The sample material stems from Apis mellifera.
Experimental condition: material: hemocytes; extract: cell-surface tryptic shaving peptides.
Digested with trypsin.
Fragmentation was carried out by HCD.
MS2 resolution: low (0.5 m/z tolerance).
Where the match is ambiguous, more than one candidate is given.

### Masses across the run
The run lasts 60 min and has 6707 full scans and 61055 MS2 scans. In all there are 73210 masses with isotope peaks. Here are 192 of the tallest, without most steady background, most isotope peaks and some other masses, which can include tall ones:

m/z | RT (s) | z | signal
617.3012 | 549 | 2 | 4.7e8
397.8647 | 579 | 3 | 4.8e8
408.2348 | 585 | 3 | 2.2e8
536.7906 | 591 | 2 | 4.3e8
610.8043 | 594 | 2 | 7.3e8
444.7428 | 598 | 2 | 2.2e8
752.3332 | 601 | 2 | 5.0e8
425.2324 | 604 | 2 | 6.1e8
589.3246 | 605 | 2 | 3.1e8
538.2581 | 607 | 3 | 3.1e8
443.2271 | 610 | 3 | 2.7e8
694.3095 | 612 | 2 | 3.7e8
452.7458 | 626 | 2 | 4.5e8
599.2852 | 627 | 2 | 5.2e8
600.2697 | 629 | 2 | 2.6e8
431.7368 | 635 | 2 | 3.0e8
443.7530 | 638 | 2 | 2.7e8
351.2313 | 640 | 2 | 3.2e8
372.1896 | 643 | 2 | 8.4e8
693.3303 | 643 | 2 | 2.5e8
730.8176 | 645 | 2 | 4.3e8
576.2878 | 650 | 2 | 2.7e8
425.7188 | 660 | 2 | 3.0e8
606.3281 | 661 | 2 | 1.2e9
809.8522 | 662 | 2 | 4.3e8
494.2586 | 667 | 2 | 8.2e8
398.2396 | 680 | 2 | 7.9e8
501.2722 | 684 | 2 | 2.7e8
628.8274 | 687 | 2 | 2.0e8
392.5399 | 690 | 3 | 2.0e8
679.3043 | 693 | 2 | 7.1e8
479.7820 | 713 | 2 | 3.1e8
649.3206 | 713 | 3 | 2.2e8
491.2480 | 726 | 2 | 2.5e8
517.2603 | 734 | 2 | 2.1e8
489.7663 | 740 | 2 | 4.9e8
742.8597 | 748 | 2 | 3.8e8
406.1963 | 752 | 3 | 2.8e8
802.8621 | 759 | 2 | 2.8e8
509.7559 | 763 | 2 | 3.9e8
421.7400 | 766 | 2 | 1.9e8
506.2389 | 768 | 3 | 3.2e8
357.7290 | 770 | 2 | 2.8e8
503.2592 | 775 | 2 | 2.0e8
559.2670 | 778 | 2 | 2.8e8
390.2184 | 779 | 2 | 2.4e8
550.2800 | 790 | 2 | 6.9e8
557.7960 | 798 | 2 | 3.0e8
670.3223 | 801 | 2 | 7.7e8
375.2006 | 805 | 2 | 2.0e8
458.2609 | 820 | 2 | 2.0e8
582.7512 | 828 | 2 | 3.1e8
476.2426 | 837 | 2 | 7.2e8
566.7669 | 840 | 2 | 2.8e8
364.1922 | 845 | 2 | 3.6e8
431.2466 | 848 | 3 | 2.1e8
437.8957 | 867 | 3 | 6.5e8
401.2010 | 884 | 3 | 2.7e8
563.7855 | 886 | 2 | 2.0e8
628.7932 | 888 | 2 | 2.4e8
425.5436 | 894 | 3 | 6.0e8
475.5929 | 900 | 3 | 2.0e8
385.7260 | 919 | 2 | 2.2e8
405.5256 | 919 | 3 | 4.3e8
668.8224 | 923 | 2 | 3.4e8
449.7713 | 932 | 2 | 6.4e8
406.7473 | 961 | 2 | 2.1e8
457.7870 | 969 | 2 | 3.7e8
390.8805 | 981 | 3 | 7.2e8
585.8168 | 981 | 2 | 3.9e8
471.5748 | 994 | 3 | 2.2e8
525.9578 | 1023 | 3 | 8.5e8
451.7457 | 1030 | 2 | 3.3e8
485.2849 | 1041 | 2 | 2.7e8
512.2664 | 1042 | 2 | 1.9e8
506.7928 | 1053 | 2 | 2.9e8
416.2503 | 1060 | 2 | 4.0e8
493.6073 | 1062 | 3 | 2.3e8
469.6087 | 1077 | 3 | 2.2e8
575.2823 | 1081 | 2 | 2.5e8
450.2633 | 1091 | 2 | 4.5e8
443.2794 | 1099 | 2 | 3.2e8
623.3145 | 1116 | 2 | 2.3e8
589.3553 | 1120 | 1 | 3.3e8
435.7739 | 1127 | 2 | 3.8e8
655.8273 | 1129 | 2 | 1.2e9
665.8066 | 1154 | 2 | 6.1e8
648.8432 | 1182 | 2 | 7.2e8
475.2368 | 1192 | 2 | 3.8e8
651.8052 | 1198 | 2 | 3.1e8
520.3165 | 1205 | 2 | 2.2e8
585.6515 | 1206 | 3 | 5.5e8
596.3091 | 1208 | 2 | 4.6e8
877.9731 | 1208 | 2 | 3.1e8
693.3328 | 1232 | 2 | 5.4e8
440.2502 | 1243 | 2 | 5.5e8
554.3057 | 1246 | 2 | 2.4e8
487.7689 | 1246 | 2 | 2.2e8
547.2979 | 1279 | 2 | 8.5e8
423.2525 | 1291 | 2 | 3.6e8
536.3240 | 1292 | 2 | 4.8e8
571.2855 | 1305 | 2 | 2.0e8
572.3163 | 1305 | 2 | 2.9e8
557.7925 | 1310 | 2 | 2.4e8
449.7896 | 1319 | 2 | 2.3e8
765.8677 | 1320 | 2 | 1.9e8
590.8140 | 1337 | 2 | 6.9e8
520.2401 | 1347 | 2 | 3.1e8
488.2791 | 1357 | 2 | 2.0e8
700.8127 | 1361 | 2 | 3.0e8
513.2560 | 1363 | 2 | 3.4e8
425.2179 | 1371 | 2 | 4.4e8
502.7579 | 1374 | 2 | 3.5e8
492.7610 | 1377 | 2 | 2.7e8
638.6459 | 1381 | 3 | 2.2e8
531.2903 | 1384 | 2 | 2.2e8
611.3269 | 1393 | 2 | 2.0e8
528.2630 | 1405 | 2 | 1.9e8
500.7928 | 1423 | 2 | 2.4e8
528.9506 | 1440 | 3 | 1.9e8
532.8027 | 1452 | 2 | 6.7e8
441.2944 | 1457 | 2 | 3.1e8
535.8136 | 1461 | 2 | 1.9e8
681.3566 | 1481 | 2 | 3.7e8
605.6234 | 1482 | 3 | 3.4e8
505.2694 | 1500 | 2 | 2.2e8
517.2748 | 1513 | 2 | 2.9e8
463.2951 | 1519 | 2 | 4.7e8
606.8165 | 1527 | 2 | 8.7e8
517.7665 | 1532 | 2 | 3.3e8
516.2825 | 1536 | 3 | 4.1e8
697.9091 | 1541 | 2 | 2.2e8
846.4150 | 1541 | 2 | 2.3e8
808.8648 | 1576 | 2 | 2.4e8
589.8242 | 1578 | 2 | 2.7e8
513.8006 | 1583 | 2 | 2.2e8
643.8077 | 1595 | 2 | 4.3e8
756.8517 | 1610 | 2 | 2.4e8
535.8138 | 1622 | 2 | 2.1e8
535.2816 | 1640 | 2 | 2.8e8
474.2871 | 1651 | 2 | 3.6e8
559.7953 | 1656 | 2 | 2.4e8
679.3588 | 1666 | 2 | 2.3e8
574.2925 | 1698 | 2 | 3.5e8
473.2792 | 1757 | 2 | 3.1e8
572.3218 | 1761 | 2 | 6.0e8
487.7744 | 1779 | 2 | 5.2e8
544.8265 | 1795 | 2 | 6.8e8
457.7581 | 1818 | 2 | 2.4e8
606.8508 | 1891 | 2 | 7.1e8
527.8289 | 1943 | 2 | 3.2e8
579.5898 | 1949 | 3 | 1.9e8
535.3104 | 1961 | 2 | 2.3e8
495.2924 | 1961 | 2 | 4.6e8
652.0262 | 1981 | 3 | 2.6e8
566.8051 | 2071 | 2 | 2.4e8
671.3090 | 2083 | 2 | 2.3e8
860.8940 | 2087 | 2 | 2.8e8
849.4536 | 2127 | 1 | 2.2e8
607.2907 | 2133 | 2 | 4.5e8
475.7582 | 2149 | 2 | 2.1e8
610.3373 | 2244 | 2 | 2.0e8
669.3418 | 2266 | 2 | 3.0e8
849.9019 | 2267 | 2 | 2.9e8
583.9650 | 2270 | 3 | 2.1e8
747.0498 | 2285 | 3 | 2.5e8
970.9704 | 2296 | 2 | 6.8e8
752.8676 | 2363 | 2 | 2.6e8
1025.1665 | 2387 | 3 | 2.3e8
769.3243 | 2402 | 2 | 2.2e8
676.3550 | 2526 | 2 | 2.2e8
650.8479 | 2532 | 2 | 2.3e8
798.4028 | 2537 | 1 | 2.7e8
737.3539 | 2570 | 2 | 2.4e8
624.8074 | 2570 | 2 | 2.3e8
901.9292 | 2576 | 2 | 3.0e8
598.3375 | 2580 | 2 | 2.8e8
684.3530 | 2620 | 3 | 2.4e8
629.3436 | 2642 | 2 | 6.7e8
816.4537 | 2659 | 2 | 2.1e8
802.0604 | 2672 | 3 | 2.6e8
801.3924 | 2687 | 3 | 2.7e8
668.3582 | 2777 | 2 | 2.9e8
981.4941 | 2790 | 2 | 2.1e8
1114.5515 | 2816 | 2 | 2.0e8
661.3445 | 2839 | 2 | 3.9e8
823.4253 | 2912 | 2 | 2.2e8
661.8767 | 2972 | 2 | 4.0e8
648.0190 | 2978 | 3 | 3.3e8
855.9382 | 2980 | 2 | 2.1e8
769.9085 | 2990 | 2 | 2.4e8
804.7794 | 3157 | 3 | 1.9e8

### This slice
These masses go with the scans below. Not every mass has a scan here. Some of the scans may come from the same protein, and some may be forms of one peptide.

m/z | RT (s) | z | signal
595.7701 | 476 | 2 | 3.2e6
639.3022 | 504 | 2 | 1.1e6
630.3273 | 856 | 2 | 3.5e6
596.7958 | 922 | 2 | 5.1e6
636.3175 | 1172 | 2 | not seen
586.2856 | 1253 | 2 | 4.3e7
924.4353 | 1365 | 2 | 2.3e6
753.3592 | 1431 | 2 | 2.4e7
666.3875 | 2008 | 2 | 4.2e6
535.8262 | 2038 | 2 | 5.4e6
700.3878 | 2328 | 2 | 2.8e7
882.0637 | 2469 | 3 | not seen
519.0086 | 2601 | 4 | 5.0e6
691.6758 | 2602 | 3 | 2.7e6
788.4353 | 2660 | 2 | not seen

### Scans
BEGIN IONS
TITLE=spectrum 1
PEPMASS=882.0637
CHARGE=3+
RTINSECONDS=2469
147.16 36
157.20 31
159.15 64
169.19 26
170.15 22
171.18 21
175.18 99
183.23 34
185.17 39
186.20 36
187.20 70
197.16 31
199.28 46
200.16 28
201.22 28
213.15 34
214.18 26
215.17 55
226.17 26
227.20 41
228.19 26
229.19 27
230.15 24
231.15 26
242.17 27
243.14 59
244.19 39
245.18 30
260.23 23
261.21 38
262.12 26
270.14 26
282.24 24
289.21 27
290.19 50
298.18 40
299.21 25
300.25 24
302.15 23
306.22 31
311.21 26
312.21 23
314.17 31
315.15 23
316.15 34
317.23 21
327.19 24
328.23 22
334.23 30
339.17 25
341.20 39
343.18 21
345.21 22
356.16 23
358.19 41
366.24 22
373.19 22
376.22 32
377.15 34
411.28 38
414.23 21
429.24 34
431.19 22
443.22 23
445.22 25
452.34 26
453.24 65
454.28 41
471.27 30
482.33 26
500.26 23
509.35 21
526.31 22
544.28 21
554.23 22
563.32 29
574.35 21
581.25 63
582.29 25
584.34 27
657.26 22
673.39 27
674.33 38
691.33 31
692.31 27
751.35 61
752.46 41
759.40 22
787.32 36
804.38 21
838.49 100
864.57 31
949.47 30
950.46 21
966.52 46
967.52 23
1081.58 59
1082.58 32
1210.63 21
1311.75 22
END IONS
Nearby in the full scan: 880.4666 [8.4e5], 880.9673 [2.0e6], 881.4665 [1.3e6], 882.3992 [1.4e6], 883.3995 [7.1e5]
Putative IDs:
- WFDNQIIEADTTEDQSGLQYDR (near certain, 99%)
Ion assignments: {"838.49": "y7", "175.18": "y1", "453.24": "y3", "159.15": "immonium W", "581.25": "y4", "751.35": "y6", "1081.58": "y9", "290.19": "y2", "966.52": "y8", "227.20": "y3++", "674.33": "b5-NH3", "316.15": "b2-H2O", "1082.58": "y9 iso1", "376.22": "y6++", "157.20": "y1-H2O", "691.33": "b5", "306.22": "a2", "864.57": "y15++", "334.23": "b2", "563.32": "b4", "673.39": "b5-H2O", "582.29": "y4 iso1", "967.52": "y8 iso1", "431.19": "b3-H2O", "1311.75": "y11", "1210.63": "y10", "804.38": "b6"}

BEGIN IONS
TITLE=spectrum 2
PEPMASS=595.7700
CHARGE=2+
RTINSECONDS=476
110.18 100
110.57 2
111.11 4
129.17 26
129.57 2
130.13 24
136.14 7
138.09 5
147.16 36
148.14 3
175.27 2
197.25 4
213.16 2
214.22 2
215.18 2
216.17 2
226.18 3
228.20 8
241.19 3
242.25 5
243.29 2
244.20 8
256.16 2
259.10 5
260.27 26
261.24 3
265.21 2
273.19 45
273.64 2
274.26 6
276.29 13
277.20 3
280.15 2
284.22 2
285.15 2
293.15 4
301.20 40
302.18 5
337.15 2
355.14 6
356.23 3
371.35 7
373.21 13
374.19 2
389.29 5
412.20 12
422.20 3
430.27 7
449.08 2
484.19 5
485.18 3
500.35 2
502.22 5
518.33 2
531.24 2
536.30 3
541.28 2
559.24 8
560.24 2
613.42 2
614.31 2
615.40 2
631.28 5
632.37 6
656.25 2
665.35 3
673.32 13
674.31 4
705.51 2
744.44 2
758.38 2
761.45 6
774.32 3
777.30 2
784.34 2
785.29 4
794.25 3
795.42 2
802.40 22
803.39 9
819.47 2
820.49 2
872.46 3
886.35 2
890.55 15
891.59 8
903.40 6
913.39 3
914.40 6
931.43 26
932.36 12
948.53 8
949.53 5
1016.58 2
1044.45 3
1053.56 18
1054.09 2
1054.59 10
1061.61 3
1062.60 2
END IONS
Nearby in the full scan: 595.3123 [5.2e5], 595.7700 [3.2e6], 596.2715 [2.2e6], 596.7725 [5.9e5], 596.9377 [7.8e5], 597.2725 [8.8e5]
Putative IDs:
- ETAQSPM[Oxidation]PGEK (toss-up, 45%)
- ETASQPM[Oxidation]PGEK (long shot, 25%)
- other (long shot, 30%)
Ion assignments (first sequence): {"147.16": "y1", "129.17": "y1-H2O", "276.29": "y2", "412.20": "b4-H2O or y4-H2O", "559.24": "y5-H2O", "259.10": "y2-NH3", "872.46": "y8-NH3", "1061.61": "y10", "1062.60": "y10 iso1", "213.16": "b2-H2O"}

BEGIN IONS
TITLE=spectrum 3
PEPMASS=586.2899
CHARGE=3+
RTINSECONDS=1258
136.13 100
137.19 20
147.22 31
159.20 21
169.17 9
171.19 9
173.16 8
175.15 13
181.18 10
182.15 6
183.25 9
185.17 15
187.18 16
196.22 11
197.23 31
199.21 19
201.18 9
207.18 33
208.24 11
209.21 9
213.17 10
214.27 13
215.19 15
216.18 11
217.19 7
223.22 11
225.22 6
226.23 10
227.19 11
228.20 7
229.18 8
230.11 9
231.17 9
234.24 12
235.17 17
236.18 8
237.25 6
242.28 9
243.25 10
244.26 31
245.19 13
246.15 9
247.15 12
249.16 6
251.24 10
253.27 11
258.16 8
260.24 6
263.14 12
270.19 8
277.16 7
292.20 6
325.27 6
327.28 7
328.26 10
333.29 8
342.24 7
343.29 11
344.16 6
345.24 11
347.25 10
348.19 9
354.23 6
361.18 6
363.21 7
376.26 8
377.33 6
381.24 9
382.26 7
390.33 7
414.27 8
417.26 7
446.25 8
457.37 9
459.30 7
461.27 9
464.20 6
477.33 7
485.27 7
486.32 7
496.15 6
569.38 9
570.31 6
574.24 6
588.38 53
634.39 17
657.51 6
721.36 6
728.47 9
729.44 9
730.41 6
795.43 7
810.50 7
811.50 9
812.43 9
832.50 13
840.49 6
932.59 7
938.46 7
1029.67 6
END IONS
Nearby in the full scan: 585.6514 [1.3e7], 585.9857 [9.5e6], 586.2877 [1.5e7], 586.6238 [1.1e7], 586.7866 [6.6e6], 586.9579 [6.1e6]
Putative IDs:
- NVGASGNQTVTNPSASPR (toss-up, 50%)
- DKTEYTYQAYIHPK (long shot, 5%)
- other (toss-up, 45%)
Ion assignments (first sequence): {"136.13": "b3++", "197.23": "b2-NH3", "214.27": "b2", "175.15": "y1", "728.47": "y7 or b8", "812.43": "y8-NH3 or b9-NH3", "811.50": "y8-H2O or b9-H2O"}

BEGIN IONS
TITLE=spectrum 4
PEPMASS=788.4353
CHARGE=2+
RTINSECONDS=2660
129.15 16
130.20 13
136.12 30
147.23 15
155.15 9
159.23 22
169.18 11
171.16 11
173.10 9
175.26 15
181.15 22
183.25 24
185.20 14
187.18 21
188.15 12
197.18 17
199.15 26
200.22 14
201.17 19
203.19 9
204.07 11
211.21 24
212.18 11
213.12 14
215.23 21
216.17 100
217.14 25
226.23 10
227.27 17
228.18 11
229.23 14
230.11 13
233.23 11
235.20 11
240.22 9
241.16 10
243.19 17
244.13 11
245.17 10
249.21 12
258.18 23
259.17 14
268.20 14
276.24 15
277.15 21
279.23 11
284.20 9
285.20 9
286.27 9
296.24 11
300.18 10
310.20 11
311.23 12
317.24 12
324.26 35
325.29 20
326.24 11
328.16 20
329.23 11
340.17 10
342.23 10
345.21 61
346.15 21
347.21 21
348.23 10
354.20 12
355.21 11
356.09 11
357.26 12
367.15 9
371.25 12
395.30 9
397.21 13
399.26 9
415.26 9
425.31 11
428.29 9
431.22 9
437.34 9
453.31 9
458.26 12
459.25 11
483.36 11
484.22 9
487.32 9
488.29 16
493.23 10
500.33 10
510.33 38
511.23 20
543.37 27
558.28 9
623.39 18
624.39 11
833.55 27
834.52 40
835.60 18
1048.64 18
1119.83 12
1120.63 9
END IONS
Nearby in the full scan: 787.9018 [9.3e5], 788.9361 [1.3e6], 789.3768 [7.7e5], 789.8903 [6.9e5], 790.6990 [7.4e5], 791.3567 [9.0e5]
Putative IDs:
- SQELATLPILYAEK (near certain, 99%)
Ion assignments: {"216.17": "b2", "345.21": "b3", "510.33": "y4", "136.12": "immonium Y", "833.55": "y7", "199.15": "b2-NH3", "258.18": "y2-H2O", "347.21": "y3", "328.16": "b3-NH3", "623.39": "y5", "1048.64": "b10-H2O", "129.15": "y1-H2O", "147.23": "y1", "276.24": "y2", "317.24": "a3", "458.26": "b4"}

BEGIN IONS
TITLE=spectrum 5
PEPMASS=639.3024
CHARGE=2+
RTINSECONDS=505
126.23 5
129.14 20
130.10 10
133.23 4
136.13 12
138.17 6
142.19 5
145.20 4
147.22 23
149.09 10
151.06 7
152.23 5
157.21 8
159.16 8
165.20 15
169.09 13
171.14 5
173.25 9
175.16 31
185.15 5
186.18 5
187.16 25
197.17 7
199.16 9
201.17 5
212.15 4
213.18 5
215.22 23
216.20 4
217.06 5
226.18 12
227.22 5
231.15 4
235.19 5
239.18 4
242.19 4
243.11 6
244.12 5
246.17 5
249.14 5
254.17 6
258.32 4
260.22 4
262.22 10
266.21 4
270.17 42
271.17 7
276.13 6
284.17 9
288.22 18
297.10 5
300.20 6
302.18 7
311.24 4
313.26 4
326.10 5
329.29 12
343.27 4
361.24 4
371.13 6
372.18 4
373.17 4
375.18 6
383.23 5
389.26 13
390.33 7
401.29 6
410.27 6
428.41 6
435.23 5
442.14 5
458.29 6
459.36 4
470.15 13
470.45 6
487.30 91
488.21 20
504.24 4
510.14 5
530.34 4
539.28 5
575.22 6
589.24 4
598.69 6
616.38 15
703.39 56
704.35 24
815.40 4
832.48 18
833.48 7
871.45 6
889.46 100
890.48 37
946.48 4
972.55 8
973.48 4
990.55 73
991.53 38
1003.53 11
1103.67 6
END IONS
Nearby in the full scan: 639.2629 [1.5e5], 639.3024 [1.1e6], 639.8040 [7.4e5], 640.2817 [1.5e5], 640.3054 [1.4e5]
Putative IDs:
- SSLTGESEPQSR (near certain, 99%)
Ion assignments: {"889.46": "y8", "487.30": "y4", "990.55": "y9", "703.39": "y6", "270.17": "b3-H2O", "991.53": "y9 iso1", "890.48": "y8 iso1", "175.16": "y1 or b2", "704.35": "y6 iso1", "147.22": "a2", "488.21": "y4 iso1", "832.48": "y7", "288.22": "b3", "616.38": "y5", "389.26": "b4", "262.22": "y2", "972.55": "y9-H2O", "833.48": "y7 iso1", "260.22": "a3", "815.40": "y7-NH3", "361.24": "a4"}

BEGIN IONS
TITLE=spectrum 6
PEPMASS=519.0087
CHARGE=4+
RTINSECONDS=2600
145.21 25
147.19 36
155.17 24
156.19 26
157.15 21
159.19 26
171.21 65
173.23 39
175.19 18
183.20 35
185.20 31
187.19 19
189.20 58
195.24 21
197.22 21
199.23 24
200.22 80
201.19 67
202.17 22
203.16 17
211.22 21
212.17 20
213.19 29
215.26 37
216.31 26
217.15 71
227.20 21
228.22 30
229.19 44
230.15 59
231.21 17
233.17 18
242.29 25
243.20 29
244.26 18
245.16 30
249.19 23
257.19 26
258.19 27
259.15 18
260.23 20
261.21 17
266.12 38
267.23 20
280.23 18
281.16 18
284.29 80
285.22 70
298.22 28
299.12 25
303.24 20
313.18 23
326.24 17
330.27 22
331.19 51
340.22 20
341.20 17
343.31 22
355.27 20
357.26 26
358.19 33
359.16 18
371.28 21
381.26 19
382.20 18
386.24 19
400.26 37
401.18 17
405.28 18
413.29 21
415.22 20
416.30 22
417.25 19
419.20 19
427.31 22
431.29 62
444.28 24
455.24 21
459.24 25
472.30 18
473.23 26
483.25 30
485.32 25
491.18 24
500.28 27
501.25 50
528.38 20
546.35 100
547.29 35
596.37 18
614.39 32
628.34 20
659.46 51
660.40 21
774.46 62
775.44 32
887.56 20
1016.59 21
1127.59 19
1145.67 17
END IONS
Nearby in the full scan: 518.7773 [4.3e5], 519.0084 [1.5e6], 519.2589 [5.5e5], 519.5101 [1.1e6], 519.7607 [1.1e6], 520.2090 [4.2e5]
Putative IDs:
- TDNLEDLKQELDIDFHK (near certain, 99%)
Ion assignments: {"546.35": "y4", "284.29": "y2", "217.15": "b2", "431.29": "y3", "774.46": "y6", "189.20": "a2", "659.46": "y5", "331.19": "b3", "501.25": "y12+++", "147.19": "y1", "547.29": "y4 iso1", "775.44": "y6 iso1", "444.28": "b4", "313.18": "b3-H2O", "416.30": "a4", "330.27": "y5++", "413.29": "y3-H2O", "660.40": "y5 iso1", "1016.59": "y8", "887.56": "y7", "528.38": "y4-H2O", "303.24": "a3"}

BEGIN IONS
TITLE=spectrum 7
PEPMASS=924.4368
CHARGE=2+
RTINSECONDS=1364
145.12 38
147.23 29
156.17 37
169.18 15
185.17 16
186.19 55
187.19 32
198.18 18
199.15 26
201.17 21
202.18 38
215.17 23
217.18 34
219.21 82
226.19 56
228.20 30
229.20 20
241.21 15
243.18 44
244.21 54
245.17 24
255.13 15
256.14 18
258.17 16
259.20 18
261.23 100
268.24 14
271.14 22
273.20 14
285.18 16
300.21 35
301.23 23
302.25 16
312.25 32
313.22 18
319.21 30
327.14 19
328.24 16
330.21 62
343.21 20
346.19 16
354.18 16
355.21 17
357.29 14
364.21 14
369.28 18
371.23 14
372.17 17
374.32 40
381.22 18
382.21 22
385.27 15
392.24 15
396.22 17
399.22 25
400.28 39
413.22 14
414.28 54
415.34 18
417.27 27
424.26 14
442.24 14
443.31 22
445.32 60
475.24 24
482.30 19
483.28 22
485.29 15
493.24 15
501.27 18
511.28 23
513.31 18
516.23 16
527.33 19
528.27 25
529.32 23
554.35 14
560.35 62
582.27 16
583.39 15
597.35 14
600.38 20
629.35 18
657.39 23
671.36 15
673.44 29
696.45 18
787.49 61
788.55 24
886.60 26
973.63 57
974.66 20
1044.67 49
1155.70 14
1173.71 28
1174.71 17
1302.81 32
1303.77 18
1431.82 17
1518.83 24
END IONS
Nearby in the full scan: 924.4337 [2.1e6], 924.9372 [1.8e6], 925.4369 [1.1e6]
Putative IDs: unidentified

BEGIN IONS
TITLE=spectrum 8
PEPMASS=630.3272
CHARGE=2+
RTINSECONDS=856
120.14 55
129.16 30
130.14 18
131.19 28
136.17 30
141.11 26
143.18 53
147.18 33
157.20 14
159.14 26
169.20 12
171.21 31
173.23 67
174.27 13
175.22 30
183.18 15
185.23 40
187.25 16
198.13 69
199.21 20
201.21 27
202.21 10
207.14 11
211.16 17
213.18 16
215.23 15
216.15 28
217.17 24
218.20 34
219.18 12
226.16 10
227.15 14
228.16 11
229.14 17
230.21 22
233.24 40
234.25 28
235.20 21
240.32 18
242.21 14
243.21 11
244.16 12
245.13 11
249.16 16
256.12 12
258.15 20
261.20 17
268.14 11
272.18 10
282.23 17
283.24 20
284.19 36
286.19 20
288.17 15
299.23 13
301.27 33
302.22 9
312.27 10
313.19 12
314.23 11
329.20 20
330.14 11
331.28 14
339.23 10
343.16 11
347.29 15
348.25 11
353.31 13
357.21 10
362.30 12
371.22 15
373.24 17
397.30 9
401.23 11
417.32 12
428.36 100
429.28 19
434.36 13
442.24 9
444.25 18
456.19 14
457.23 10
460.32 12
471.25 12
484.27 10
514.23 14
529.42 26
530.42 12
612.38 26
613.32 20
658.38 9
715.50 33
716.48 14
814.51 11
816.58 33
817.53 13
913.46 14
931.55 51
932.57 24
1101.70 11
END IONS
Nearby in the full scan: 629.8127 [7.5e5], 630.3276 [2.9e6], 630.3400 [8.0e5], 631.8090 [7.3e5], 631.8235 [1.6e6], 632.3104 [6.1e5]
Putative IDs:
- ASGLDTGETPIAK (near certain, 99%)
Ion assignments: {"428.36": "y4", "198.13": "b3-H2O", "931.55": "y9", "218.20": "y2", "301.27": "a4", "816.58": "y8", "715.50": "y7", "147.18": "y1", "129.16": "y1-H2O", "216.15": "b3", "131.19": "a2", "201.21": "y2-NH3", "159.14": "b2", "141.11": "b2-H2O", "529.42": "y5", "932.57": "y9 iso1", "329.20": "b4", "429.28": "y4 iso1", "444.25": "b5", "716.48": "y7 iso1", "331.28": "y3", "817.53": "y8 iso1", "1101.70": "y11", "658.38": "y6"}

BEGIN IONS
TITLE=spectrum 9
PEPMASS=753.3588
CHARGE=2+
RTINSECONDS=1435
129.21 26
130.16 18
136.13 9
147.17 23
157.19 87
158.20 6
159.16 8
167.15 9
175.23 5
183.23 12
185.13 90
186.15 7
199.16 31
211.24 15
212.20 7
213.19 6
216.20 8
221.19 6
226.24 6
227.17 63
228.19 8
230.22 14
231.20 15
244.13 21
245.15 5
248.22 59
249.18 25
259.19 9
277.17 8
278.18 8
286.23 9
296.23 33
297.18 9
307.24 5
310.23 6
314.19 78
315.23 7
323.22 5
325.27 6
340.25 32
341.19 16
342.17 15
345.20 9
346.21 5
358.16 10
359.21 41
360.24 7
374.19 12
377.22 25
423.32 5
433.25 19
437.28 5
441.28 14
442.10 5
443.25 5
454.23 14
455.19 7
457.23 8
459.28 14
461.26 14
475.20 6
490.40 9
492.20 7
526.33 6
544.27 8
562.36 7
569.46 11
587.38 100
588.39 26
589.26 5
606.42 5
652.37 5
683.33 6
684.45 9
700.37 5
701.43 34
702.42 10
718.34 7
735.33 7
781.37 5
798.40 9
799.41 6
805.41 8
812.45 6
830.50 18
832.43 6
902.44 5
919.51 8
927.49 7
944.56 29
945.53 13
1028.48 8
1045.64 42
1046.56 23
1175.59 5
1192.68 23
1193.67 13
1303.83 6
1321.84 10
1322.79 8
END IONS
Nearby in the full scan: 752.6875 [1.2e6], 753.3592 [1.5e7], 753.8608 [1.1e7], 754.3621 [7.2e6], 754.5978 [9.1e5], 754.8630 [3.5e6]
Putative IDs:
- SPEFTNENPLETK (near certain, 99%)
Ion assignments: {"587.38": "y5", "185.13": "b2", "157.19": "a2", "314.19": "b3", "248.22": "y2", "1045.64": "y9", "359.21": "y3-H2O", "701.43": "y6", "296.23": "b3-H2O", "944.56": "y8", "588.39": "y5 iso1", "129.21": "y1-H2O", "377.22": "y3", "1192.68": "y10", "1046.56": "y9 iso1", "147.17": "y1", "433.25": "a4", "830.50": "y7", "231.20": "y2-NH3", "230.22": "y2-H2O", "461.26": "b4", "945.53": "y8 iso1", "1193.67": "y10 iso1", "569.46": "y5-H2O", "702.42": "y6 iso1", "286.23": "a3", "490.40": "y4", "684.45": "y6-NH3", "167.15": "b2-H2O", "919.51": "b8", "805.41": "b7", "1028.48": "y9-NH3", "544.27": "b5-H2O", "927.49": "y8-NH3", "562.36": "b5", "683.33": "y6-H2O", "812.45": "y7-H2O", "1175.59": "y10-NH3", "902.44": "b8-NH3"}

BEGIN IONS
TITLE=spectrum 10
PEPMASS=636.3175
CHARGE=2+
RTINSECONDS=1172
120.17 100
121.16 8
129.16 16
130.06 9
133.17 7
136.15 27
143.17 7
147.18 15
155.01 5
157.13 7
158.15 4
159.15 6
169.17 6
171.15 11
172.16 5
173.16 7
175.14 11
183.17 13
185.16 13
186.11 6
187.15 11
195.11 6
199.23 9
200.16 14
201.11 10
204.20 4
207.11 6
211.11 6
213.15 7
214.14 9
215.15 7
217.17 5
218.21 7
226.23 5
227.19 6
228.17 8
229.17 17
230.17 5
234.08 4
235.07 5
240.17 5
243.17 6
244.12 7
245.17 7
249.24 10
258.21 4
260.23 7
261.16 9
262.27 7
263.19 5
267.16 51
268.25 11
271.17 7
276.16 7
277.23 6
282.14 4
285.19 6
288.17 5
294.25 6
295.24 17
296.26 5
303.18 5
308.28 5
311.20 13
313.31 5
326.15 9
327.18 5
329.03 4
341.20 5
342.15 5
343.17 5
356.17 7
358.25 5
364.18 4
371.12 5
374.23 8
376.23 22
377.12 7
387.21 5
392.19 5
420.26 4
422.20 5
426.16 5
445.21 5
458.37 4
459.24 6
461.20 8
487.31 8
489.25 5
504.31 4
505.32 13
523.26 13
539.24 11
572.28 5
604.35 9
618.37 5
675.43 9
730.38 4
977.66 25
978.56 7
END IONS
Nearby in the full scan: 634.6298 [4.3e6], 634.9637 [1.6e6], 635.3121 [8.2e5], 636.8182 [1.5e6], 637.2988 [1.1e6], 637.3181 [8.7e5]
Putative IDs:
- FFSTNAVEGTAK (near certain, 99%)
Ion assignments: {"267.16": "a2", "977.66": "y10", "376.23": "y4", "295.24": "b2", "129.16": "y1-H2O", "147.18": "y1", "200.16": "y2-H2O", "505.32": "y5", "604.35": "y6", "675.43": "y7", "487.31": "y5-H2O", "218.21": "y2", "978.56": "y10 iso1", "377.12": "y4 iso1", "358.25": "y4-H2O", "364.18": "b3-H2O"}

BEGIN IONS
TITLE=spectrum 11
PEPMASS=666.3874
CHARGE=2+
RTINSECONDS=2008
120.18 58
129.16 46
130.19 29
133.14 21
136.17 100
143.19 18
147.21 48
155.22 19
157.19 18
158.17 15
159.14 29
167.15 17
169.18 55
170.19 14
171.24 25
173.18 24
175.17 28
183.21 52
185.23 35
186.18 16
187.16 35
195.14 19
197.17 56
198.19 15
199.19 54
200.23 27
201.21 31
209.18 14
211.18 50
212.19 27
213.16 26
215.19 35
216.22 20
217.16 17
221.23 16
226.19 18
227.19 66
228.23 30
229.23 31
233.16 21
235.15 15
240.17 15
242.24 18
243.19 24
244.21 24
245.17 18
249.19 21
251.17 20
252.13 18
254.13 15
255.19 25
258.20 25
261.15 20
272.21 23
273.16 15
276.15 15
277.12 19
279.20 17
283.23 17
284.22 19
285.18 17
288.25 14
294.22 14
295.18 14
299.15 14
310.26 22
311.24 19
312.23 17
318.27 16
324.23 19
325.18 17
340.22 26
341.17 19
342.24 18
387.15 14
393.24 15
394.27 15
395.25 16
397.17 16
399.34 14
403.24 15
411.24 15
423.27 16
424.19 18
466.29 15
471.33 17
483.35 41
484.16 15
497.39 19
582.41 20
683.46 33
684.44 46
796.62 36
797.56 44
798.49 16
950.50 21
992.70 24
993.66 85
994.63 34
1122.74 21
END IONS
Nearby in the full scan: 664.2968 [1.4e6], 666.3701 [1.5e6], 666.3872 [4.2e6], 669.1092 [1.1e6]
Putative IDs:
- IPEPVITVPNPR (very likely, 90%)
Ion assignments: {"183.21": "a2", "211.18": "b2", "483.35": "y4", "796.62": "y7", "683.46": "y6", "175.17": "y1", "340.22": "b3", "255.19": "y2-NH3", "992.70": "y9", "272.21": "y2", "582.41": "y5", "157.19": "y1-H2O", "254.13": "y2-H2O", "484.16": "y4 iso1", "466.29": "y4-NH3"}

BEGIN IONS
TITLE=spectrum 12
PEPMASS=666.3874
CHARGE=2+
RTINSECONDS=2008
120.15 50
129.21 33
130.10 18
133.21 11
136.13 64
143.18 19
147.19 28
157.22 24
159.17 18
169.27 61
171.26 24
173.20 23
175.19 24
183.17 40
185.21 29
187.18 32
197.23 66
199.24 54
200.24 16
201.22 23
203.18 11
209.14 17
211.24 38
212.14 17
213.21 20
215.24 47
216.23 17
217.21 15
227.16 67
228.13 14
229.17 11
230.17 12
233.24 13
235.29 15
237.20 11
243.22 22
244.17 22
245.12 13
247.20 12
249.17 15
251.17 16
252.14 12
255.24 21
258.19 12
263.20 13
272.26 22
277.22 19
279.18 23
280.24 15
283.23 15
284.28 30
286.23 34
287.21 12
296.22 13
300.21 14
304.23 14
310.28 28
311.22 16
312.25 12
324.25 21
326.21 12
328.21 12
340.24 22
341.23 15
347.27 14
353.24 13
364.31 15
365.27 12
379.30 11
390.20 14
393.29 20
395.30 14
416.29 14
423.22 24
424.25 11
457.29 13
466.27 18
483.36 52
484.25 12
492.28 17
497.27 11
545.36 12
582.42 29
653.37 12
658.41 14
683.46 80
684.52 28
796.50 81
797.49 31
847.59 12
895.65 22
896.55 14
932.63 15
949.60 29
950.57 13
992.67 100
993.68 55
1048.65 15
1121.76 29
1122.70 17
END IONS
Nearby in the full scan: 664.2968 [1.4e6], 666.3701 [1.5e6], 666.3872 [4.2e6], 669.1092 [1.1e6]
The same precursor as scan 11 and at about the same time. Recurring here: scan 11's b3, y1, y2, y4, y5, y6, y7 and y9.
Putative IDs:
- IPEPVITVPNPR (near certain, 99%)
Ion assignments: {"992.67": "y9", "796.50": "y7", "683.46": "y6", "993.68": "y9 iso1", "483.36": "y4", "183.17": "a2", "211.24": "b2", "797.49": "y7 iso1", "1121.76": "y10", "582.42": "y5", "684.52": "y6 iso1", "175.19": "y1", "157.22": "y1-H2O", "272.26": "y2", "340.24": "b3", "895.65": "y8", "255.24": "y2-NH3", "466.27": "y4-NH3", "1122.70": "y10 iso1", "896.55": "y8 iso1", "484.25": "y4 iso1"}

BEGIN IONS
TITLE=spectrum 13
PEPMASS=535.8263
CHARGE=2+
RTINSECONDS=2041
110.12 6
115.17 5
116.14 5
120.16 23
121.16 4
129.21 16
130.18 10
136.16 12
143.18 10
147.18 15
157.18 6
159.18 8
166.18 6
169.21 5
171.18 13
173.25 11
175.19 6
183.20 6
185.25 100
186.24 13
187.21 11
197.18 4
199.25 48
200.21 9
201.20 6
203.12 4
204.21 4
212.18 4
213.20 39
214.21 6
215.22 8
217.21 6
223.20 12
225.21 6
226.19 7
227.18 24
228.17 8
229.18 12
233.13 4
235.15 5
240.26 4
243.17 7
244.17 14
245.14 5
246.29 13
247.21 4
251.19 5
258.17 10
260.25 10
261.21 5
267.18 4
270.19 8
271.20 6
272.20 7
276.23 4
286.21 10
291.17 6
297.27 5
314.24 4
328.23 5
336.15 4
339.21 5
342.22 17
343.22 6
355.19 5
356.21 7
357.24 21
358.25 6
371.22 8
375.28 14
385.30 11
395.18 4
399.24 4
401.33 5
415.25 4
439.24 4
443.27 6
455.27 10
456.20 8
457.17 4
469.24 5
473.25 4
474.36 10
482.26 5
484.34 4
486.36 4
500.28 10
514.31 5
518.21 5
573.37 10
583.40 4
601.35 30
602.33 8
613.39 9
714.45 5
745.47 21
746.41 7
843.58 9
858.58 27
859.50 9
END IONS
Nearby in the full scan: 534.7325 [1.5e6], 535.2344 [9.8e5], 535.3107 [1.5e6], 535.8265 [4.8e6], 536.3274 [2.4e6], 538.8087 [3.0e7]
Putative IDs:
- LVLGDVVEVK (near certain, 99%)
Ion assignments: {"185.25": "a2", "213.20": "b2", "858.58": "y8", "745.47": "y7", "357.24": "y3-H2O", "129.21": "y1-H2O", "147.18": "y1", "375.28": "y3", "246.29": "y2", "229.18": "y2-NH3", "474.36": "y4", "573.37": "y5", "859.50": "y8 iso1", "746.41": "y7 iso1"}

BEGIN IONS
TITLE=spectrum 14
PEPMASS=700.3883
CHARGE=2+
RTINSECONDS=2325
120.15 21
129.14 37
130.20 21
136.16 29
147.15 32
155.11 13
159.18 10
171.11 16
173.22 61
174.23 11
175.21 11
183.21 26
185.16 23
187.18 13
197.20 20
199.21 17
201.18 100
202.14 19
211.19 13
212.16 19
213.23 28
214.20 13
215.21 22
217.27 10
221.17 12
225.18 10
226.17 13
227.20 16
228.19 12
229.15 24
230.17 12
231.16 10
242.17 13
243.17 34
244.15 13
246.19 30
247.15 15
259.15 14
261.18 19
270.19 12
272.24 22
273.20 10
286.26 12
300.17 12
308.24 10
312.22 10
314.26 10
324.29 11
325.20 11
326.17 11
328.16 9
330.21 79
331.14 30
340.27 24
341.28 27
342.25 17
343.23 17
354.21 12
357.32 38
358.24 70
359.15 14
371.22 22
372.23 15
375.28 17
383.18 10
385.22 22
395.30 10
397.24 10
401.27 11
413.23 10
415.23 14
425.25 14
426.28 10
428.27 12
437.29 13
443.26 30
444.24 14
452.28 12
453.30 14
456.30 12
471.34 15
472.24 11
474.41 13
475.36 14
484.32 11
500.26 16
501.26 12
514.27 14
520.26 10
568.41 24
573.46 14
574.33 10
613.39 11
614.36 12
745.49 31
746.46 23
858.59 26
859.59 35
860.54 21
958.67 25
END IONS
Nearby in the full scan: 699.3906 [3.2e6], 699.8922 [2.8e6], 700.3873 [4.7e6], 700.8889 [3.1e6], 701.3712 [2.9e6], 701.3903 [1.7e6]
Against scan 13, this peptide measures about 329.12 Da heavier. Shared peaks include that scan's y1, y2, y3, y4, y5, y7 and y8.
Putative IDs:
- AEELVLGDVVEVK (near certain, 99%)
Ion assignments: {"201.18": "b2", "330.21": "b3", "358.24": "y3-NH3", "173.22": "a2", "357.32": "y3-H2O", "129.14": "y1-H2O", "147.15": "y1", "745.49": "y7", "443.26": "b4", "246.19": "y2", "858.59": "y8", "183.21": "b2-H2O", "375.28": "y3", "573.46": "y5", "425.25": "b4-H2O", "359.15": "y3-NH3 iso1", "474.41": "y4", "456.30": "y4-H2O", "312.22": "b3-H2O"}

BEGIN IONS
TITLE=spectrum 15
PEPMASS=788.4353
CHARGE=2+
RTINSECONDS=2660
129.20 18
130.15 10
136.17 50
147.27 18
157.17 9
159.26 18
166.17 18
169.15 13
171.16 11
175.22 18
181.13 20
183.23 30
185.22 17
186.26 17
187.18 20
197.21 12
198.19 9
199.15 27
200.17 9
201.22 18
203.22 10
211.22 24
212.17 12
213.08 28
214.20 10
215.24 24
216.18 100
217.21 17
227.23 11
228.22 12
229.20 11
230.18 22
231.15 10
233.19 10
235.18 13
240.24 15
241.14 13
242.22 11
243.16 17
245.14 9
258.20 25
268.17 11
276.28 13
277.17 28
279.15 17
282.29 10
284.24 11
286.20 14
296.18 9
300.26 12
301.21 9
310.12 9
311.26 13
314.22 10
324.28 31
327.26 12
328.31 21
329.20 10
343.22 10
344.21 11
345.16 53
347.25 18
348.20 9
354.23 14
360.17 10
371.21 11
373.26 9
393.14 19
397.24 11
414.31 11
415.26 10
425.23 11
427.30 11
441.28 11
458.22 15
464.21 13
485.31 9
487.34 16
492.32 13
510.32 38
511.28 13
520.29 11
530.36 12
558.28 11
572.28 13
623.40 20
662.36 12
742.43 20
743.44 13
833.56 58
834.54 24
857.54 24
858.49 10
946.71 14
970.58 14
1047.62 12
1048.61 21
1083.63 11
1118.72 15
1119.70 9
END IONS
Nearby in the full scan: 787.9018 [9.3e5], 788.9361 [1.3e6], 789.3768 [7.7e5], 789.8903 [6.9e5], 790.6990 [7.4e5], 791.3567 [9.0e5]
The same precursor as scan 4 and at about the same time. The peaks in common include scan 4's b3, b4, y1, y2, y3, y4, y5 and y7.
Putative IDs:
- SQELATLPILYAEK (near certain, 99%)
Ion assignments: {"216.18": "b2", "833.56": "y7", "345.16": "b3", "136.17": "immonium Y", "510.32": "y4", "199.15": "b2-NH3", "258.20": "y2-H2O", "834.54": "y7 iso1", "1048.61": "b10-H2O", "623.40": "y5", "147.27": "y1", "347.25": "y3", "129.20": "y1-H2O", "1118.72": "y10", "458.22": "b4", "946.71": "y8", "276.28": "y2", "492.32": "y4-H2O", "327.26": "b3-H2O", "1047.62": "y9", "441.28": "b4-NH3", "1119.70": "y10 iso1"}

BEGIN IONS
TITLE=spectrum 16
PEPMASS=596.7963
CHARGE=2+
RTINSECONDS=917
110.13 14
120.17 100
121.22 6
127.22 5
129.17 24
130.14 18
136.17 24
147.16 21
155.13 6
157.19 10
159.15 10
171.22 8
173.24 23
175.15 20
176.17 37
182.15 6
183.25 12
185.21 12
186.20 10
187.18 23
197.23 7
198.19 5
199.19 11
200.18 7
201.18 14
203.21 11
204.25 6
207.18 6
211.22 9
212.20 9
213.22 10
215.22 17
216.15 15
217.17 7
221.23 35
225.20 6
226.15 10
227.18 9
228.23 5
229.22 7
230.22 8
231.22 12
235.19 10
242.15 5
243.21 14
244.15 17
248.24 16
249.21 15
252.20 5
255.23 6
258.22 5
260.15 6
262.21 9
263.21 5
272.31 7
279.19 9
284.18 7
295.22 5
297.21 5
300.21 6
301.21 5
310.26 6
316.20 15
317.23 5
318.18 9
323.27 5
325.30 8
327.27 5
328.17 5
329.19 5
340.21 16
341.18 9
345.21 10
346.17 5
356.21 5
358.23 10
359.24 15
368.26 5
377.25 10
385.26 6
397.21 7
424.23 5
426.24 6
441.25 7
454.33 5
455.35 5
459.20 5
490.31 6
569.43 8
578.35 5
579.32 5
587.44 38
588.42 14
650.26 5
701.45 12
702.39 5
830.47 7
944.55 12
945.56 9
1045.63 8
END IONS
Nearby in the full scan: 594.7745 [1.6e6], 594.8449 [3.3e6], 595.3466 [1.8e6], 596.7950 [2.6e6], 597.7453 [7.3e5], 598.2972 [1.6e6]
Compared with scan 9, this peptide measures about 313.12 Da lighter. Recurring here: scan 9's y2, y3, y4, y5, y6, y7, y8 and y9. Shifted by that mass: scan 9's b5 to 249.21 (b2 here).
Putative IDs:
- FTNENPLETK (near certain, 99%)
Ion assignments: {"587.44": "y5", "221.23": "a2", "129.17": "y1-H2O", "147.16": "y1", "248.24": "y2", "359.24": "y3-H2O", "249.21": "b2", "588.42": "y5 iso1", "944.55": "y8", "701.45": "y6", "231.22": "b2-H2O or y2-NH3", "345.21": "b3-H2O", "377.25": "y3", "1045.63": "y9", "230.22": "y2-H2O", "569.43": "y5-H2O", "830.47": "y7", "490.31": "y4", "578.35": "a5", "702.39": "y6 iso1"}

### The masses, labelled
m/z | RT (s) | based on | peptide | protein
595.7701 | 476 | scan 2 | ETAQSPM[Oxidation]PGEK (only a guess) | Mediator of RNA polymerase II transcription subunit 26 isoform X1 (A0A7M7IGB2), if the peptide is right
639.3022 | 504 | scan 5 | SSLTGESEPQSR | Sodium/potassium-transporting ATPase subunit alpha (A0A7M7IHQ2)
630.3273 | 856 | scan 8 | ASGLDTGETPIAK | Sodium/potassium-transporting ATPase subunit alpha (A0A7M7IHQ2)
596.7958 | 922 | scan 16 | FTNENPLETK | Sodium/potassium-transporting ATPase subunit alpha (A0A7M7IHQ2)
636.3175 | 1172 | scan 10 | FFSTNAVEGTAK | Sodium/potassium-transporting ATPase subunit alpha (A0A7M7IHQ2)
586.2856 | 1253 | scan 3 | NVGASGNQTVTNPSASPR (uncertain) | Mediator of RNA polymerase II transcription subunit 26 isoform X1 (A0A7M7IGB2), if the peptide is right
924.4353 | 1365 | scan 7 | not assigned | -
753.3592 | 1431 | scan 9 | SPEFTNENPLETK | Sodium/potassium-transporting ATPase subunit alpha (A0A7M7IHQ2)
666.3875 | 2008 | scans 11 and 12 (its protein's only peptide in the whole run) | IPEPVITVPNPR | Protein PELPK1 (A0A7M7GEG7) (rests on one peptide)
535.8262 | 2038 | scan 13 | LVLGDVVEVK | Sodium/potassium-transporting ATPase subunit alpha (A0A7M7IHQ2)
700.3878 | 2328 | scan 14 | AEELVLGDVVEVK | Sodium/potassium-transporting ATPase subunit alpha (A0A7M7IHQ2)
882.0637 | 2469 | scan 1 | WFDNQIIEADTTEDQSGLQYDR | Sodium/potassium-transporting ATPase subunit alpha (A0A7M7IHQ2)
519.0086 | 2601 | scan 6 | TDNLEDLKQELDIDFHK | Sodium/potassium-transporting ATPase subunit alpha (A0A7M7IHQ2)
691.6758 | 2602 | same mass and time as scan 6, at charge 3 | TDNLEDLKQELDIDFHK | Sodium/potassium-transporting ATPase subunit alpha (A0A7M7IHQ2)
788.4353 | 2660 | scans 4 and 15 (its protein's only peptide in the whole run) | SQELATLPILYAEK | NADH dehydrogenase [ubiquinone] 1 alpha subcomplex subunit 13 (A0A7M7GN35) (rests on one peptide)

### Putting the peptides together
- Scans 1, 5, 6, 8, 9, 10, 13, 14 and 16: 9 peptides of Sodium/potassium-transporting ATPase subunit alpha (LOC411083, A0A7M7IHQ2). These scans cover residues 47-63, 200-212, 234-258, 262-273, 292-304 and 410-431 of its 1077 residues.